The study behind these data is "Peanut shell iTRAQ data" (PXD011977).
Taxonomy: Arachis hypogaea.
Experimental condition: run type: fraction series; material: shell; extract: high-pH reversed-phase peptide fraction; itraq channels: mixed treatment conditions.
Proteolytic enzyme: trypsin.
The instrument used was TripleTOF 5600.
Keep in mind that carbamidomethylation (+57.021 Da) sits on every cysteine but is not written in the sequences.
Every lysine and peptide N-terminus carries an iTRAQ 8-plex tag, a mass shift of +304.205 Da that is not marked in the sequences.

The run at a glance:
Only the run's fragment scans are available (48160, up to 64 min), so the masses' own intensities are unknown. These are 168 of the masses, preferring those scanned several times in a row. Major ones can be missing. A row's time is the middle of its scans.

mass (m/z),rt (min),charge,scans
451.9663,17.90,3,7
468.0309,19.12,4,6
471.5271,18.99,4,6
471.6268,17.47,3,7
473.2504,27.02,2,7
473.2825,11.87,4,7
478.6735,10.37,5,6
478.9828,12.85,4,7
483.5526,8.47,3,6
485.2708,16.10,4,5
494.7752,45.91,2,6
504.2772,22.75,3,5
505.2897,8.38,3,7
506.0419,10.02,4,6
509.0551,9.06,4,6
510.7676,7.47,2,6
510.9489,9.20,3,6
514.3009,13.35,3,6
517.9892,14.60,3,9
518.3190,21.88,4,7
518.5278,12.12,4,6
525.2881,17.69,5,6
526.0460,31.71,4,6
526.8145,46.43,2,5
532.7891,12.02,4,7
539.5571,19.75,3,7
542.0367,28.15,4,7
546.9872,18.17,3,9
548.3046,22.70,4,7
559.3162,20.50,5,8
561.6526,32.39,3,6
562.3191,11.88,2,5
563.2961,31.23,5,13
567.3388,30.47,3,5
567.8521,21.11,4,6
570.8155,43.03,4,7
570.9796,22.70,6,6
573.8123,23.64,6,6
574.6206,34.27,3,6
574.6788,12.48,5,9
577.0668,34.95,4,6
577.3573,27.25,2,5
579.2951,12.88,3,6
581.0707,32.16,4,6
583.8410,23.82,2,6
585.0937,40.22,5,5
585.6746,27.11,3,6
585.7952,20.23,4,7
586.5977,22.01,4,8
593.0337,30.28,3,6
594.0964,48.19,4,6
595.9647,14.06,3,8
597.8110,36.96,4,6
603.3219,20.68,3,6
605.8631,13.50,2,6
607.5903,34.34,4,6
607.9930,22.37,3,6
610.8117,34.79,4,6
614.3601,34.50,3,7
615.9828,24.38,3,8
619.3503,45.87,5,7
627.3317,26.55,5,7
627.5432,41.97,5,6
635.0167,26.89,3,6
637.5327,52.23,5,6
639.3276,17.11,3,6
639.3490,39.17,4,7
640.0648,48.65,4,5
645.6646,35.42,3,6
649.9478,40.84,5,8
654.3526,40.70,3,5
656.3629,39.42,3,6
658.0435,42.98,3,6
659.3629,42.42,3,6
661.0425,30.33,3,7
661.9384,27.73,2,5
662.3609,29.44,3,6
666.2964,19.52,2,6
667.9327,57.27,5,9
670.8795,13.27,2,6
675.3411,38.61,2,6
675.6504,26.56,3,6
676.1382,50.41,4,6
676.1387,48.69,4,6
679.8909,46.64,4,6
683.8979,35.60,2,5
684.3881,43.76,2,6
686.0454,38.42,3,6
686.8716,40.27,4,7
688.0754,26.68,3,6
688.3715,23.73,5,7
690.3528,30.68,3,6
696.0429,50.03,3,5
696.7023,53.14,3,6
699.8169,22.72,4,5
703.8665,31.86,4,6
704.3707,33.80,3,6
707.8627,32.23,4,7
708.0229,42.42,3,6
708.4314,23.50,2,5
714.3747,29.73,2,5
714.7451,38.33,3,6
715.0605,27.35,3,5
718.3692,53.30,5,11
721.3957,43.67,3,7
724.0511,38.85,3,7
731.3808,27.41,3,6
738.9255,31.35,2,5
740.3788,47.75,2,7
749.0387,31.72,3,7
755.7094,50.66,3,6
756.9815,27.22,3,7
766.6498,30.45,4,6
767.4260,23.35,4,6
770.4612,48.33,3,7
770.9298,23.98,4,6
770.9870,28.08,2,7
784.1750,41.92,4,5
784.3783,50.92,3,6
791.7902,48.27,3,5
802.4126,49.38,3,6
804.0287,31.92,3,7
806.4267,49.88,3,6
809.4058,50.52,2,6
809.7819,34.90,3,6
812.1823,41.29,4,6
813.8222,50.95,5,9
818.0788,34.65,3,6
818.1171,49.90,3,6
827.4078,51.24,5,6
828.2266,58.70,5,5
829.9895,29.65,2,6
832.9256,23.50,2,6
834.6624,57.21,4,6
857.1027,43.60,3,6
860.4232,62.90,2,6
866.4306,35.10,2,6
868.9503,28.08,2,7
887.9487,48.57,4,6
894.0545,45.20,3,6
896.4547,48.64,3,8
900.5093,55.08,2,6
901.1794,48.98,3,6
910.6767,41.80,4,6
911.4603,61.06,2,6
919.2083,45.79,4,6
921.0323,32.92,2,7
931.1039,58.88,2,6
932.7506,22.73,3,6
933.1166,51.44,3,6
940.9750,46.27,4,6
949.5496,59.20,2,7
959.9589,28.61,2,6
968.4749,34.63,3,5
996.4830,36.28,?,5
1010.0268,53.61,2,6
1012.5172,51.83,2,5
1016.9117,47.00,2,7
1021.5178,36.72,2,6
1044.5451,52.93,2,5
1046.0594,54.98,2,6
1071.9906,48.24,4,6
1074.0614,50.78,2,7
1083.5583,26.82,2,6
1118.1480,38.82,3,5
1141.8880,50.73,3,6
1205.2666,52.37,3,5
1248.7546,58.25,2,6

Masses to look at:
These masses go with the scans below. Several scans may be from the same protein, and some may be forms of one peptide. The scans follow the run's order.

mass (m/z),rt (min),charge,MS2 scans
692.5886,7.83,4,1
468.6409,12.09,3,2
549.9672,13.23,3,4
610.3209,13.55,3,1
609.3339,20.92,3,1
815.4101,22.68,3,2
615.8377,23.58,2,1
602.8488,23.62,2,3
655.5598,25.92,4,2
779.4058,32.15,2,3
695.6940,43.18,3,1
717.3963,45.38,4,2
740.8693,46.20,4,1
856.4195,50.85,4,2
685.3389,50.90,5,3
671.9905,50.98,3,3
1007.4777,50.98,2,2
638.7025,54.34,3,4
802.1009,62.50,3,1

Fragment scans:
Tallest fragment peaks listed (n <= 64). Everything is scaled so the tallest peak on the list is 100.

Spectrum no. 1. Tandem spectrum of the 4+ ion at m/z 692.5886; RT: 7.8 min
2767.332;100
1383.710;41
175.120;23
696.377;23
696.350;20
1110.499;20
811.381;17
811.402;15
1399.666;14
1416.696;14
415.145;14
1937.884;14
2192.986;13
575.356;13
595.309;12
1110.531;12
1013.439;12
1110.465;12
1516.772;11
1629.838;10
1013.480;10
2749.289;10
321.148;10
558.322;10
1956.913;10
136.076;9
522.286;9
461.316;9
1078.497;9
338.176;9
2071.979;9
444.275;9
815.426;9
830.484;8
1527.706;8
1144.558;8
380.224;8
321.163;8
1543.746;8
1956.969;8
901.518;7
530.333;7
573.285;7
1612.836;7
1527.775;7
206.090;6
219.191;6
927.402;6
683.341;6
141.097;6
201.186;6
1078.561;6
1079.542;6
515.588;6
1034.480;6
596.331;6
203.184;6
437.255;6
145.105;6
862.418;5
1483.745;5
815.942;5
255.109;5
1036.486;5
Best candidate: RNPSAAEDRDQLPSDDTGTVYR - very high, 99%
Interpreted peaks: 136.076 Imm-Y | 175.120 y1 | 338.176 y2 | 380.224 b4++ | 415.145 int. PSDD | 437.255 y3 | 461.316 b1 | 515.588 b11+++ | 558.322 b2-NH3 | 573.285 b8++ | 575.356 b2 | 595.309 y5 | 696.377 y6 | 811.402 y7 | 830.484 b5 | 901.518 b6 | 1013.439 y9 | 1036.486 b16++ | 1078.497 b17-NH3++ | 1110.499 y10 | 1399.666 b10-NH3 | 1416.696 b10 | 1527.775 b11-NH3 | 1937.884 y17 | 1956.969 b15 | 2071.979 b16 | 2192.986 y20

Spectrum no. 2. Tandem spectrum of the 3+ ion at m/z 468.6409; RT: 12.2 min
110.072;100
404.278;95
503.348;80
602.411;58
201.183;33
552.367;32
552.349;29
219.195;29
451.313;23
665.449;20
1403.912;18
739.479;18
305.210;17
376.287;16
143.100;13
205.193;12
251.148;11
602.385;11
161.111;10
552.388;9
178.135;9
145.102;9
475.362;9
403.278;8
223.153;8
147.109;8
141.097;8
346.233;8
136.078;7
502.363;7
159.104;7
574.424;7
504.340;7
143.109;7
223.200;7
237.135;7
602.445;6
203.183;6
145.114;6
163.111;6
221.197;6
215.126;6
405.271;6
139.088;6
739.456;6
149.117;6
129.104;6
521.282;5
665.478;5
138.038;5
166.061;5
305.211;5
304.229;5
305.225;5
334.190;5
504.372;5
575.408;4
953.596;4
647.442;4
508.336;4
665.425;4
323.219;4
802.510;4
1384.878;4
Best candidate: VVVHITK - very high, 99%
Interpreted peaks: 110.072 Imm-H | 223.153 int. HI-CO | 237.135 int. VH | 251.148 int. HI | 305.211 tag ion | 376.287 a1 | 404.278 b1 | 451.313 y1 | 475.362 a2 | 503.348 b2 | 552.367 y2 | 574.424 a3 | 602.411 b3 | 647.442 y3-H2O | 665.449 y3 | 739.479 b4 | 802.510 y4 | 953.596 b6 | 1403.912 p

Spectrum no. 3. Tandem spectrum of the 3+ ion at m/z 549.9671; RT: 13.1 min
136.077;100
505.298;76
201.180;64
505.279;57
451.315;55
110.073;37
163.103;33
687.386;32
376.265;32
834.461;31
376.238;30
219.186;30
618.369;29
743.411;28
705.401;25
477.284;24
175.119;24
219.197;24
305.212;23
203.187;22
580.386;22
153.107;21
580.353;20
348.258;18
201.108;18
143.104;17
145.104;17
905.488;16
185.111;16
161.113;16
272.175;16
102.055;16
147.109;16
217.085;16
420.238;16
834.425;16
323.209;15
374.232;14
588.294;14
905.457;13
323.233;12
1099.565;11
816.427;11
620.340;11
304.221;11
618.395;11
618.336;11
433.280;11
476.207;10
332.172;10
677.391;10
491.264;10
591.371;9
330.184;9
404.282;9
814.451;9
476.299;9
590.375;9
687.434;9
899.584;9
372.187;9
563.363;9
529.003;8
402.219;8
Best candidate: AEISEAYEK - very high, 99%
Interpreted peaks: 102.055 Imm-E | 136.077 Imm-Y | 305.212 tag ion | 348.258 a1 | 376.238 b1 | 451.315 y1 | 477.284 a2 | 505.298 b2 | 580.353 y2 | 590.375 a3 | 618.369 b3 | 687.386 b4-H2O | 705.401 b4 | 743.411 y3 | 814.451 y4 | 816.427 b5-H2O | 834.461 b5 | 905.488 b6

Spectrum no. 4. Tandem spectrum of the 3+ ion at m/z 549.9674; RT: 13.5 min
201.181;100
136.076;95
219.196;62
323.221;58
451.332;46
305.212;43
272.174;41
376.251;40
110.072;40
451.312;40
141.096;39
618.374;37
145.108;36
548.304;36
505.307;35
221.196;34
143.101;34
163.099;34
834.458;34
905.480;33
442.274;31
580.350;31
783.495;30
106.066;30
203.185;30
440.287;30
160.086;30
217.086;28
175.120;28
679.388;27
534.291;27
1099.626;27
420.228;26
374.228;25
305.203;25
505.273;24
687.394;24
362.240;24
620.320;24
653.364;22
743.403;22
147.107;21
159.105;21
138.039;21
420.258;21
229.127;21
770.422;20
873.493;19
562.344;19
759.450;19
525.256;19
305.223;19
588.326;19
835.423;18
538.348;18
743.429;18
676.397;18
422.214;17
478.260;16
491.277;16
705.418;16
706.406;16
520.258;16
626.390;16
Same precursor as scan 3 and at about the same time. Recurring here: that scan's b3, b5, b6, y1 and y2.
Best candidate: AEISEAYEK - very high, 99%
Interpreted peaks: 136.076 Imm-Y | 305.212 tag ion | 376.251 b1 | 451.312 y1 | 562.344 y2-H2O | 580.350 y2 | 618.374 b3 | 687.394 b4-H2O | 705.418 b4 | 743.429 y3 | 834.458 b5 | 905.480 b6

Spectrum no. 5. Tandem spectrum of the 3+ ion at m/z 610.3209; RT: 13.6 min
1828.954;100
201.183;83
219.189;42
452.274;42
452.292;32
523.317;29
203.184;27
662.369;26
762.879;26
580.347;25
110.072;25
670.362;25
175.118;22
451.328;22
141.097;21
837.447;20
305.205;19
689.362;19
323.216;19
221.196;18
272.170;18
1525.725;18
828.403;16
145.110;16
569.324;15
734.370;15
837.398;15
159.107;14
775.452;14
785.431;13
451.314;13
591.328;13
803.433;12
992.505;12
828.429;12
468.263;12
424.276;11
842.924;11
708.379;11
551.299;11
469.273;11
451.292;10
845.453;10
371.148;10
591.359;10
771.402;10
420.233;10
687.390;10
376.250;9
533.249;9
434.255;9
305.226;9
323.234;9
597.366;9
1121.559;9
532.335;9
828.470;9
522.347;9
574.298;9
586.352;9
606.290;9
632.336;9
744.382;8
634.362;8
Best candidate: FAGQEFGTTTGRPR - very high, 99%
Interpreted peaks: 175.118 y1 | 272.170 y2 | 452.274 b1 | 468.263 y4-NH3 | 523.317 b2 | 569.324 y5-NH3 | 580.347 b3 | 586.352 y5 | 670.362 y6-NH3 | 687.390 y6 | 771.402 y7-NH3 | 828.429 y8-NH3 | 837.447 b5 | 845.453 y8 | 1121.559 y10 | 1828.954 p

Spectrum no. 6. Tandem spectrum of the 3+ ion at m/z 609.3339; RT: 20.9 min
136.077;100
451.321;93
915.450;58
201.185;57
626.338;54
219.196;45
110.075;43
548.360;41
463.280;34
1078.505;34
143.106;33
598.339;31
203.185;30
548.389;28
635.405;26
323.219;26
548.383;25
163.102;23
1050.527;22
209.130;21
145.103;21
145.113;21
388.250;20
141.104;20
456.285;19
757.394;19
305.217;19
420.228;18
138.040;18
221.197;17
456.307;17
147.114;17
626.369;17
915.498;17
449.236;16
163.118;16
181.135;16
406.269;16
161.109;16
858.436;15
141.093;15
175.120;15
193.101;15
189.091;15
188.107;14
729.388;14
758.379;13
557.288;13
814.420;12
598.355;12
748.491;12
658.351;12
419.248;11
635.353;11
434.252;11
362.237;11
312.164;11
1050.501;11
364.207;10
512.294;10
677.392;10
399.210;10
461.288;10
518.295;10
Best candidate: TGYMTGYISPK - very high, 99%
Interpreted peaks: 136.077 Imm-Y | 451.321 y1 | 456.285 y5++ | 463.280 b2 | 598.355 a3 | 626.338 b3 | 635.405 y3 | 729.388 a4 | 748.491 y4 | 757.394 b4 | 858.436 b5 | 915.450 b6 | 1050.527 a7 | 1078.505 b7

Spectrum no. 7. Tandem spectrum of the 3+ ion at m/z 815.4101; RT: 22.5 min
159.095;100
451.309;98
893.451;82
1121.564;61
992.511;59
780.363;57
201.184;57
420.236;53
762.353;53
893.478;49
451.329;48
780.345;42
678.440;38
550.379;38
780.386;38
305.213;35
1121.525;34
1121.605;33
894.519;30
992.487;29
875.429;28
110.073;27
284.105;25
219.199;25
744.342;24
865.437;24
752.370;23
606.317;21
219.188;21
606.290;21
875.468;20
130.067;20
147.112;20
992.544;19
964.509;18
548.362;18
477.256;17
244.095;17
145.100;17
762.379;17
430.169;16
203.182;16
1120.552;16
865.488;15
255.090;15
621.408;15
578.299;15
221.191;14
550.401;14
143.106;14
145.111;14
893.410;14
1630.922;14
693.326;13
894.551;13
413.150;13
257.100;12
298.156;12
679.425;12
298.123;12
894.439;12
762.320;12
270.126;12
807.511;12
Best candidate: DGESSIVEWNESEGAVK - very high, 99%
Interpreted peaks: 420.236 b1 | 430.169 int. EWN | 451.309 y1 | 477.256 b2 | 550.379 y2 | 578.299 a3 | 606.290 b3 | 621.408 y3 | 678.440 y4 | 693.326 b4 | 752.370 a5 | 762.353 b5-H2O | 780.363 b5 | 875.429 b6-H2O | 893.451 b6 | 894.519 y6 | 992.511 b7 | 1120.552 y8-NH3 | 1121.564 b8

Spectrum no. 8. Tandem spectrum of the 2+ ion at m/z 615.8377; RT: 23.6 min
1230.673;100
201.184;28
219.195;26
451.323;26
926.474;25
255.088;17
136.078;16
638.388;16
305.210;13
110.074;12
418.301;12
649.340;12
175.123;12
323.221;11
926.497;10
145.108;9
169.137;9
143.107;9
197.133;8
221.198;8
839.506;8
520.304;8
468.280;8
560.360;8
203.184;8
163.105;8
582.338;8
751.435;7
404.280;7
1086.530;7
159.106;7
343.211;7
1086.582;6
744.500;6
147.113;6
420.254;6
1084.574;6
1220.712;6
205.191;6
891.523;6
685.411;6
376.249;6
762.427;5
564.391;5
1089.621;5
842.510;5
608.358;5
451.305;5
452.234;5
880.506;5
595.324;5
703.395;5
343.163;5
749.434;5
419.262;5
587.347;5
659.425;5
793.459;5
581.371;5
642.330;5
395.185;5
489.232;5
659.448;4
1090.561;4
Best candidate: GSAEIFFR - high, 90%
Interpreted peaks: 452.234 y3-NH3 | 520.304 b3 | 582.338 y4 | 649.340 b4 | 762.427 b5 | 1230.673 p

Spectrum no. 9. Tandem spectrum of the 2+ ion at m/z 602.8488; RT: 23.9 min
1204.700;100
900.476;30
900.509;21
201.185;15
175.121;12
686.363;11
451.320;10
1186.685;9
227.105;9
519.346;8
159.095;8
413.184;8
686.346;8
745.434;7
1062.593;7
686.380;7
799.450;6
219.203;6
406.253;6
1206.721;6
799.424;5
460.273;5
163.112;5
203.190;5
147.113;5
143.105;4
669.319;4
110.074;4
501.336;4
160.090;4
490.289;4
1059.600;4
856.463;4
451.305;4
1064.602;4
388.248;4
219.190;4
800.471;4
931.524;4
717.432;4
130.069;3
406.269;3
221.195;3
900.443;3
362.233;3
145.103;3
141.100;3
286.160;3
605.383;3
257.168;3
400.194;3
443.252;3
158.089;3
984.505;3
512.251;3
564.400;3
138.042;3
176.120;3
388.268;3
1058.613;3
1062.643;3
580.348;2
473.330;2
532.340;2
Best candidate: TLPEWVR - high, 90%
Interpreted peaks: 175.121 y1 | 406.253 b1 | 460.273 y3 | 501.336 b2-H2O | 519.346 b2 | 686.363 y5 | 745.434 b4 | 799.450 y6 | 931.524 b5 | 1204.700 p

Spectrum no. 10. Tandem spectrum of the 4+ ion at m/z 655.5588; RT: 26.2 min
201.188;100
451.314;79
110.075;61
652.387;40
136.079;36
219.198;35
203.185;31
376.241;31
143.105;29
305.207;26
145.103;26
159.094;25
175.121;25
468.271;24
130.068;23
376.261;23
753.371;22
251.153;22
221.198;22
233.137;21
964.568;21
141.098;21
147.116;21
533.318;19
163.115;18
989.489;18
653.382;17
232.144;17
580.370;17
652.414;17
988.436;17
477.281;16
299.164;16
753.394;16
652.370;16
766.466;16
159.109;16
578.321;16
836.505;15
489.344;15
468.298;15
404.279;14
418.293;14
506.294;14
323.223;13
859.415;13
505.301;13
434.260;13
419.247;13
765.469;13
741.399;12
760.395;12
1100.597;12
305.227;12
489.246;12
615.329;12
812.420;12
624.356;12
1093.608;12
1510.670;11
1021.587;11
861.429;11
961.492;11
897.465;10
Best candidate: YFEDEVHN(+0.98)GNWDEVEK - very low, 30% or YFEDEVHNGN(+0.98)WDEVEK - very low, 5%
Interpreted peaks (first sequence): 136.079 Imm-Y | 159.094 Imm-W | 451.314 y1 | 468.271 b1 | 580.370 y2 | 859.415 b4 | 1510.670 b10

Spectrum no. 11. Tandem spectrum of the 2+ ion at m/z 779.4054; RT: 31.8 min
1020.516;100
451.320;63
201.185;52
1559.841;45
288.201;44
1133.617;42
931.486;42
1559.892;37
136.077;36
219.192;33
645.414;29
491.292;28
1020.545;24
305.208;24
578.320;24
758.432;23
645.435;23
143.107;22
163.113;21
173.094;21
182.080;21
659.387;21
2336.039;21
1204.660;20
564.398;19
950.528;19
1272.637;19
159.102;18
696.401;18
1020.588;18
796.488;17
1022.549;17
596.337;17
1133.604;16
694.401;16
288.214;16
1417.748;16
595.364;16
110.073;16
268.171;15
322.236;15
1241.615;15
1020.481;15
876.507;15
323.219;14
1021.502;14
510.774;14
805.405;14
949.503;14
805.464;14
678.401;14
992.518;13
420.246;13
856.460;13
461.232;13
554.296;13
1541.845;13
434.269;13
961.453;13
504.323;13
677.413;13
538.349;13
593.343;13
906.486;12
Best candidate: WSVQSGAIATAY - very high, 99%
Interpreted peaks: 136.077 Imm-Y | 182.080 y1 | 491.292 b1 | 578.320 b2 | 659.387 b3-H2O | 805.464 b4 | 931.486 b6-H2O | 949.503 b6 | 1020.545 b7 | 1133.617 b8 | 1204.660 b9

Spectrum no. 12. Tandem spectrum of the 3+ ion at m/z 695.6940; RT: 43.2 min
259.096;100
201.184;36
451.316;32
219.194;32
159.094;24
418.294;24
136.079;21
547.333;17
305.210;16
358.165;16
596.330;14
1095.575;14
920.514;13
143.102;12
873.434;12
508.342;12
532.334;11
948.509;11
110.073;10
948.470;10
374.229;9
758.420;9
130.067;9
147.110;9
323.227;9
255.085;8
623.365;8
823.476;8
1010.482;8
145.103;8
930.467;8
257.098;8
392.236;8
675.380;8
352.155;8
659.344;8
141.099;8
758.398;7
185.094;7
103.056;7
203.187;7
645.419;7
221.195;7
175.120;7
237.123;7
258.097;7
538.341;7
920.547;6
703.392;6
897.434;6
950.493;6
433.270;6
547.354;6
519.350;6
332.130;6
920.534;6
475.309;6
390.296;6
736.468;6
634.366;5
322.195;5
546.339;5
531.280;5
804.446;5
Best candidate: LEQESGFFFNMK - very high, 99%
Interpreted peaks: 390.296 a1 | 418.294 b1 | 451.316 y1 | 519.350 a2 | 547.333 b2 | 804.446 b4 | 930.467 b6-H2O | 948.509 b6 | 1095.575 b7

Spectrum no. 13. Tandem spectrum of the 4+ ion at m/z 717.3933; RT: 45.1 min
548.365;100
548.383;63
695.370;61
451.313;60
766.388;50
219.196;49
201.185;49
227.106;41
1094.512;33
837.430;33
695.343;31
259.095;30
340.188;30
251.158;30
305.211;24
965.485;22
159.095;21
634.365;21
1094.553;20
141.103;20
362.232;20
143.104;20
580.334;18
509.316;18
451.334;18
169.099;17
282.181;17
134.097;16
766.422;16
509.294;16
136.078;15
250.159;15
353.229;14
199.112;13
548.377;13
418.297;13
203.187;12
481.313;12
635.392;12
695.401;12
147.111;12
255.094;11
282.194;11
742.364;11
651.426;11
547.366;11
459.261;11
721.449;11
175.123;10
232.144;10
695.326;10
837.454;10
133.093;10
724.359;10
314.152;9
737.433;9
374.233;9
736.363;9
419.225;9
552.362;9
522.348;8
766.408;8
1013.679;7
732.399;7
Best candidate: GFADAAQEPELFTTAPALAIPK - very high, 99%
Interpreted peaks: 282.181 int. PAL | 305.211 tag ion | 362.232 b1 | 451.313 y1 | 481.313 a2 | 509.294 b2 | 548.365 y2 | 580.334 b3 | 635.392 y10-NH3++ | 695.370 b4 | 766.408 b5 | 837.430 b6 | 965.485 b7 | 1013.679 y7 | 1094.553 b8

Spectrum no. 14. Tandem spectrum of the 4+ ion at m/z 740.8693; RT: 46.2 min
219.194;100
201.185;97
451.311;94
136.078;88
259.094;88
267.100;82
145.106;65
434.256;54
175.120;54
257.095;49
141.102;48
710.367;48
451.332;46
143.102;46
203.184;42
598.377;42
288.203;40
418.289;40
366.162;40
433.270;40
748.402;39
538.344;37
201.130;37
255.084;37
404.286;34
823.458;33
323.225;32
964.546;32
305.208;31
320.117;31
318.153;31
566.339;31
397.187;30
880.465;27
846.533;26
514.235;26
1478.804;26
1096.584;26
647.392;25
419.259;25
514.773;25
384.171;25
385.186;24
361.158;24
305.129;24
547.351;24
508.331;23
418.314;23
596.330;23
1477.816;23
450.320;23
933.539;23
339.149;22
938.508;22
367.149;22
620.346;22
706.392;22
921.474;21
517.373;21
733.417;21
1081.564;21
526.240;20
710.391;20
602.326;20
Best candidate: QYNLDNTIDGFYIAPAFM(+15.99)DK - high, 90%
Interpreted peaks: 136.078 Imm-Y | 305.208 tag ion | 433.270 b1 | 451.311 y1 | 514.773 y6++ | 566.339 y2 | 596.330 b2 | 710.367 b3 | 823.458 b4 | 921.474 b5-NH3 | 1081.564 y7-H2O

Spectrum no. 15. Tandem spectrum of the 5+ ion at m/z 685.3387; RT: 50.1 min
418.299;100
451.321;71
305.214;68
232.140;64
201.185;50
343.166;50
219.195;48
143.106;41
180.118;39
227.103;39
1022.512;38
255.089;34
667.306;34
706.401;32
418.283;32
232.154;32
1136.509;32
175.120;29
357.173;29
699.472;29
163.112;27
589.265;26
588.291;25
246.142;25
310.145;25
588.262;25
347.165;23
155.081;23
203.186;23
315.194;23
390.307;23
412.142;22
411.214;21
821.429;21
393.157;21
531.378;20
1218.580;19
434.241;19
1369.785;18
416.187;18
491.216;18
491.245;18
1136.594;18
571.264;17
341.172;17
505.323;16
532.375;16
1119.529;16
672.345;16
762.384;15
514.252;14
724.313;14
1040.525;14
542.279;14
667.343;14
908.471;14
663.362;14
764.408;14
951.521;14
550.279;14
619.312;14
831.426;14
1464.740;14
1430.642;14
Best candidate: ISSNN(+0.98)SNNVGDGLAFFIAAPETTIPPGSNGR - moderate, 65% or ISSNNSNNVGDGLAFFIAAPETTIPPGSN(+0.98)GR - very low, 10% or ISSN(+0.98)NSNNVGDGLAFFIAAPETTIPPGSNGR - very low, 5%
These differ only in where the modification sits.
Interpreted peaks (first sequence): 175.120 y1 | 232.140 y2 | 305.214 tag ion | 390.307 a1 | 416.187 y4-NH3 | 418.299 b1 | 505.323 b2 | 542.279 int. PETTI | 667.306 y7-NH3 | 706.401 b4 | 821.429 b5 | 908.471 b6 | 1022.512 b7 | 1119.529 b8-NH3 | 1218.580 b9-NH3

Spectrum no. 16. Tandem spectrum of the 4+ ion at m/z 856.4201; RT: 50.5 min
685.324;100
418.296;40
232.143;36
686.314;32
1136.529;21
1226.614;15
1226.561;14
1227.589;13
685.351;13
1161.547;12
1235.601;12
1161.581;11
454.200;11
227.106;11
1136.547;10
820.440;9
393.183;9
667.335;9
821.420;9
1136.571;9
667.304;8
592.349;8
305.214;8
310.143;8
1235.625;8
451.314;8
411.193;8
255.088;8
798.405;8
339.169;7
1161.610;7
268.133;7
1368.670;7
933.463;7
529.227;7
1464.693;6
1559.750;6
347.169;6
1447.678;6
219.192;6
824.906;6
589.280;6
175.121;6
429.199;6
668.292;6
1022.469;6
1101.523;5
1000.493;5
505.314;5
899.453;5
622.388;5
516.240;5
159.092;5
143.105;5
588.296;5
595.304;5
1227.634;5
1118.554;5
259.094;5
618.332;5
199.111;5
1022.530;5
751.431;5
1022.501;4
Best candidate: ISSNNSNNVGDGLAFFIAAPETTIPPGSN(+0.98)GR - moderate, 75%
Interpreted peaks: 175.121 y1 | 232.143 y2 | 305.214 tag ion | 347.169 y3 | 418.296 b1 | 429.199 int. PETT | 592.349 b3 | 667.304 y7-H2O | 668.292 y7-NH3 | 685.324 y7 | 798.405 y8 | 820.440 b5 | 899.453 y9 | 1000.493 y10 | 1118.554 b8-NH3 | 1226.614 y12 | 1368.670 y14 | 1559.750 b13-NH3

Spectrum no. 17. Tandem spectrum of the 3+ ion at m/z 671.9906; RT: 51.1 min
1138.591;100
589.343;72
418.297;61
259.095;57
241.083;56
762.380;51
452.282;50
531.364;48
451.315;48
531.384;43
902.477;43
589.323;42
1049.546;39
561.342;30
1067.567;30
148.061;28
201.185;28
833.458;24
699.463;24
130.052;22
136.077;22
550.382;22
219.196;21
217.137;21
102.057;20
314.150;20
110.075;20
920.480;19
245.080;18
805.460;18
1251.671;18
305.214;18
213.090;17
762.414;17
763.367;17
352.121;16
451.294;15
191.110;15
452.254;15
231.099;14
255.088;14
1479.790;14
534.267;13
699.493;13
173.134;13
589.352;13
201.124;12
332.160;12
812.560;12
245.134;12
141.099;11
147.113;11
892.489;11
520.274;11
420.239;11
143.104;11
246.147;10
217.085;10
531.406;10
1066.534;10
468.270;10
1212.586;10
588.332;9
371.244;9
Best candidate: FHPFSFALLDEEEE - very high, 99%
Interpreted peaks: 130.052 y1-H2O | 148.061 y1 | 259.095 y2-H2O | 305.214 tag ion | 314.150 int. PFS-H2O | 332.160 int. PFS | 452.282 b1 | 561.342 a2 | 589.343 b2 | 805.460 a4 | 833.458 b4 | 902.477 b5-H2O | 920.480 b5 | 1049.546 b6-H2O | 1067.567 b6 | 1138.591 b7 | 1251.671 b8 | 1479.790 b10

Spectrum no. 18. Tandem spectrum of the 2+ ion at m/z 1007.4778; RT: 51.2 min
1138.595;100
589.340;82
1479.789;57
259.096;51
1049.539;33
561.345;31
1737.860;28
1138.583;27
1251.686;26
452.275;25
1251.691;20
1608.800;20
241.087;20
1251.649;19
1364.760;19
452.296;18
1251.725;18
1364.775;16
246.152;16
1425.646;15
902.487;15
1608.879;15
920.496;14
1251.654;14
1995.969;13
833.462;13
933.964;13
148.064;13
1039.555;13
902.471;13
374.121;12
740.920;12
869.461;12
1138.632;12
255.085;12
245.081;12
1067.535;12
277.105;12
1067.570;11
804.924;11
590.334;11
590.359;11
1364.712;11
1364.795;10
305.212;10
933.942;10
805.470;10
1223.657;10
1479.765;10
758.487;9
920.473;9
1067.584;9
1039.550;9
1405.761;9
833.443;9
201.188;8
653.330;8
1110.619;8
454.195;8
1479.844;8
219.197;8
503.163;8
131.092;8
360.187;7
The same neutral mass as scan 17, at another charge and at about the same time. The peaks in common include that scan's b1, b2, b4, b5, b6, b7, b8 and b10.
Best candidate: FHPFSFALLDEEEE - very high, 99%
Interpreted peaks: 259.096 y2-H2O | 277.105 y2 | 305.212 tag ion | 374.121 int. DEE | 452.275 b1 | 503.163 int. DEEE | 561.345 a2 | 589.340 b2 | 804.924 b11++ | 805.470 a4 | 833.462 b4 | 902.487 b5-H2O | 920.496 b5 | 933.964 b13++ | 1049.539 b6-H2O | 1067.570 b6 | 1138.595 b7 | 1251.686 b8 | 1364.760 b9 | 1425.646 y12 | 1479.789 b10 | 1737.860 b12

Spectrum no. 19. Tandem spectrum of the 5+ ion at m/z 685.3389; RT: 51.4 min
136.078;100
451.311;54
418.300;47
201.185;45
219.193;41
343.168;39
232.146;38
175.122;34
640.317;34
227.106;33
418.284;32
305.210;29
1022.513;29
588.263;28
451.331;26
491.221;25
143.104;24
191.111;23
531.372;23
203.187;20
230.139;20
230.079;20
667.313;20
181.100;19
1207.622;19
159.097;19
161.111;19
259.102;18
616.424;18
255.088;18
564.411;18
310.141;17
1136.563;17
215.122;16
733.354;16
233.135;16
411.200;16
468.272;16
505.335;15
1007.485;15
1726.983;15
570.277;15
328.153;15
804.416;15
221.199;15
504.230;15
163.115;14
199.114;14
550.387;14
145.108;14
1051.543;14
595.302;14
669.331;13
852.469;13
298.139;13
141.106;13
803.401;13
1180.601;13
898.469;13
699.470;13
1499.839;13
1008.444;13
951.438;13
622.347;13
Best candidate: ISSNNSN(+0.98)NVGDGLAFFIAAPETTIPPGSNGR - very low, 20% or ISSNN(+0.98)SNNVGDGLAFFIAAPETTIPPGSNGR - very low, 15% or ISSN(+0.98)NSNNVGDGLAFFIAAPETTIPPGSNGR - very low, 10%
These differ only in where the modification sits.
Interpreted peaks (first sequence): 175.122 y1 | 232.146 y2 | 418.300 b1 | 505.335 b2 | 570.277 y6-NH3 | 640.317 y13-NH3++ | 667.313 y7-NH3 | 898.469 y9 | 1022.513 b7 | 1136.563 b8 | 1207.622 y12-H2O

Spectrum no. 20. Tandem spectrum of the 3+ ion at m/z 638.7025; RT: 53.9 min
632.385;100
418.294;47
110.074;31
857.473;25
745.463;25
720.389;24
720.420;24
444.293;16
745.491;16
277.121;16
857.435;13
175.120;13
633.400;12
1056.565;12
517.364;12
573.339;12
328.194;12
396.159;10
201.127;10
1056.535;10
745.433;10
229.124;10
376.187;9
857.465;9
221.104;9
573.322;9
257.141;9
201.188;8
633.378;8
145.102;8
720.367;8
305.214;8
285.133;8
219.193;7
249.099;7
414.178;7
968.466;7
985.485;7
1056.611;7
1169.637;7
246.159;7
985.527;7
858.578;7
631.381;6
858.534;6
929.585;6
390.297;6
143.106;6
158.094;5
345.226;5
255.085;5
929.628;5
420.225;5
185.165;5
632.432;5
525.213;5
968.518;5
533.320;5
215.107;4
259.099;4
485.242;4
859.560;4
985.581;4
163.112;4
Best candidate: LVDILAQHFEVVAR - very high, 99%
Interpreted peaks: 158.094 y1-NH3 | 175.120 y1 | 246.159 y2 | 257.141 int. HF-CO | 277.121 int. FE | 285.133 int. HF | 305.214 tag ion | 328.194 y3-NH3 | 345.226 y3 | 376.187 int. FEV | 390.297 a1 | 414.178 int. HFE | 418.294 b1 | 420.225 y7-H2O++ | 444.293 y4 | 517.364 b2 | 573.339 y5 | 632.385 b3 | 745.463 b4 | 857.465 y7 | 929.585 b6 | 985.527 y8 | 1056.565 y9 | 1169.637 y10

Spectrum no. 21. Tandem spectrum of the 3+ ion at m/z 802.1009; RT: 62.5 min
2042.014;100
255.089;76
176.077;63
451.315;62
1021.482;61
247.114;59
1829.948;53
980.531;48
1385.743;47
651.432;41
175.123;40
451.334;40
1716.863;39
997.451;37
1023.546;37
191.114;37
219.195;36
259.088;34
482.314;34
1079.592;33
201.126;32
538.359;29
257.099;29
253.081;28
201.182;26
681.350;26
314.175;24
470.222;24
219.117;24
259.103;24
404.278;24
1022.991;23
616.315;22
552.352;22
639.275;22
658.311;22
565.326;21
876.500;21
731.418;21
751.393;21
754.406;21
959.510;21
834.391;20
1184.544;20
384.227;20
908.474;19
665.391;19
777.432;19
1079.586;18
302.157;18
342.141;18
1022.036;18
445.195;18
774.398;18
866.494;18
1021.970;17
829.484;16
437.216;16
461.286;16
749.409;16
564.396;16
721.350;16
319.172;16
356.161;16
Best candidate: VYDALNVLMAMDIISK - high, 90%
Interpreted peaks: 404.278 b1 | 451.315 y1 | 538.359 y2 | 651.432 y3 | 866.494 b5 | 980.531 b6 | 1079.592 b7

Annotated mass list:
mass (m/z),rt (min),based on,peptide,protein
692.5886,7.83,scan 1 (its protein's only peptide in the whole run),RNPSAAEDRDQLPSDDTGTVYR,K Homology domain-containing protein (A0A444ZQ39) (rests on one peptide)
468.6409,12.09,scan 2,VVVHITK,"Ribulose bisphosphate carboxylase/oxygenase activase, chloroplastic (A0A445EBQ2)"
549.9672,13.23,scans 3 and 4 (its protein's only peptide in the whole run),AEISEAYEK,Heat shock 70 kDa protein (A0A445EWY8) (rests on one peptide)
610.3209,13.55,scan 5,FAGQEFGTTTGRPR,PURA
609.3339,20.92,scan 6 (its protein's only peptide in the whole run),TGYMTGYISPK,Leucine-rich repeat-containing N-terminal plant-type domain-containing protein (A0A445BV85) (rests on one peptide)
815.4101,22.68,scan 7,DGESSIVEWNESEGAVK,CTLH domain-containing protein (A0A445BQL9)
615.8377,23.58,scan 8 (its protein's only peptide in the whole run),GSAEIFFR,MHD domain-containing protein (A0A445CGF4) (rests on one peptide)
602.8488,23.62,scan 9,TLPEWVR,Legume lectin domain-containing protein (A0A445CGB9)
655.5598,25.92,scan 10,YFEDEVHN(+0.98)GNWDEVEK (only a guess),"CTLH domain-containing protein (A0A445BQL9), if the peptide is right"
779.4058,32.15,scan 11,WSVQSGAIATAY,Legume lectin domain-containing protein (A0A445CGB9)
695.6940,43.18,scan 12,LEQESGFFFNMK,CTLH domain-containing protein (A0A445BQL9)
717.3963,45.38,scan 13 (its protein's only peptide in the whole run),GFADAAQEPELFTTAPALAIPK,Uncharacterized protein (A0A445EKU2) (rests on one peptide)
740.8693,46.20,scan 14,QYNLDNTIDGFYIAPAFM(+15.99)DK,"Ribulose bisphosphate carboxylase/oxygenase activase, chloroplastic (A0A445EBQ2)"
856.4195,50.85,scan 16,ISSNNSNNVGDGLAFFIAAPETTIPPGSN(+0.98)GR (uncertain),"Legume lectin domain-containing protein (A0A445CGB9), if the peptide is right"
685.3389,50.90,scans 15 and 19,ISSNN(+0.98)SNNVGDGLAFFIAAPETTIPPGSNGR (uncertain),"Legume lectin domain-containing protein (A0A445CGB9), if the peptide is right"
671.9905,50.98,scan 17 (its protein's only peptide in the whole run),FHPFSFALLDEEEE,V-type proton ATPase subunit a (A0A445A8H3) (rests on one peptide)
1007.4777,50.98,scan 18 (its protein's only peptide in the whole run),FHPFSFALLDEEEE,V-type proton ATPase subunit a (A0A445A8H3) (rests on one peptide)
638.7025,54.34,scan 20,LVDILAQHFEVVAR,PURA
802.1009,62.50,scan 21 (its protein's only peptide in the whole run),VYDALNVLMAMDIISK,Transcription factor-like protein DPB (A0A445A7A8) (rests on one peptide)

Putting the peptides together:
- Scans 2 and 14: 2 peptides of Ribulose bisphosphate carboxylase/oxygenase activase, chloroplastic (Ahy_A02g007075, A0A445EBQ2). These scans cover residues 115-141 of its 468 residues.
- Scans 5 and 20: 2 peptides of Adenylosuccinate synthetase, chloroplastic (PURA, A0A444ZJY2). These scans cover residues 80-93 and 353-366 of its 486 residues.
- Scans 7 and 12: 2 peptides of CTLH domain-containing protein (Ahy_A09g046666, A0A445BQL9). These scans cover residues 28-39 and 576-592 of its 1138 residues. Scan 10 may belong here too.
- Scans 9 and 11: 2 peptides of Legume lectin domain-containing protein (Ahy_A07g036504, A0A445CGB9). These scans cover residues 158-169 and 202-208 of its 239 residues. Scans 15, 16 and 19 may belong here too.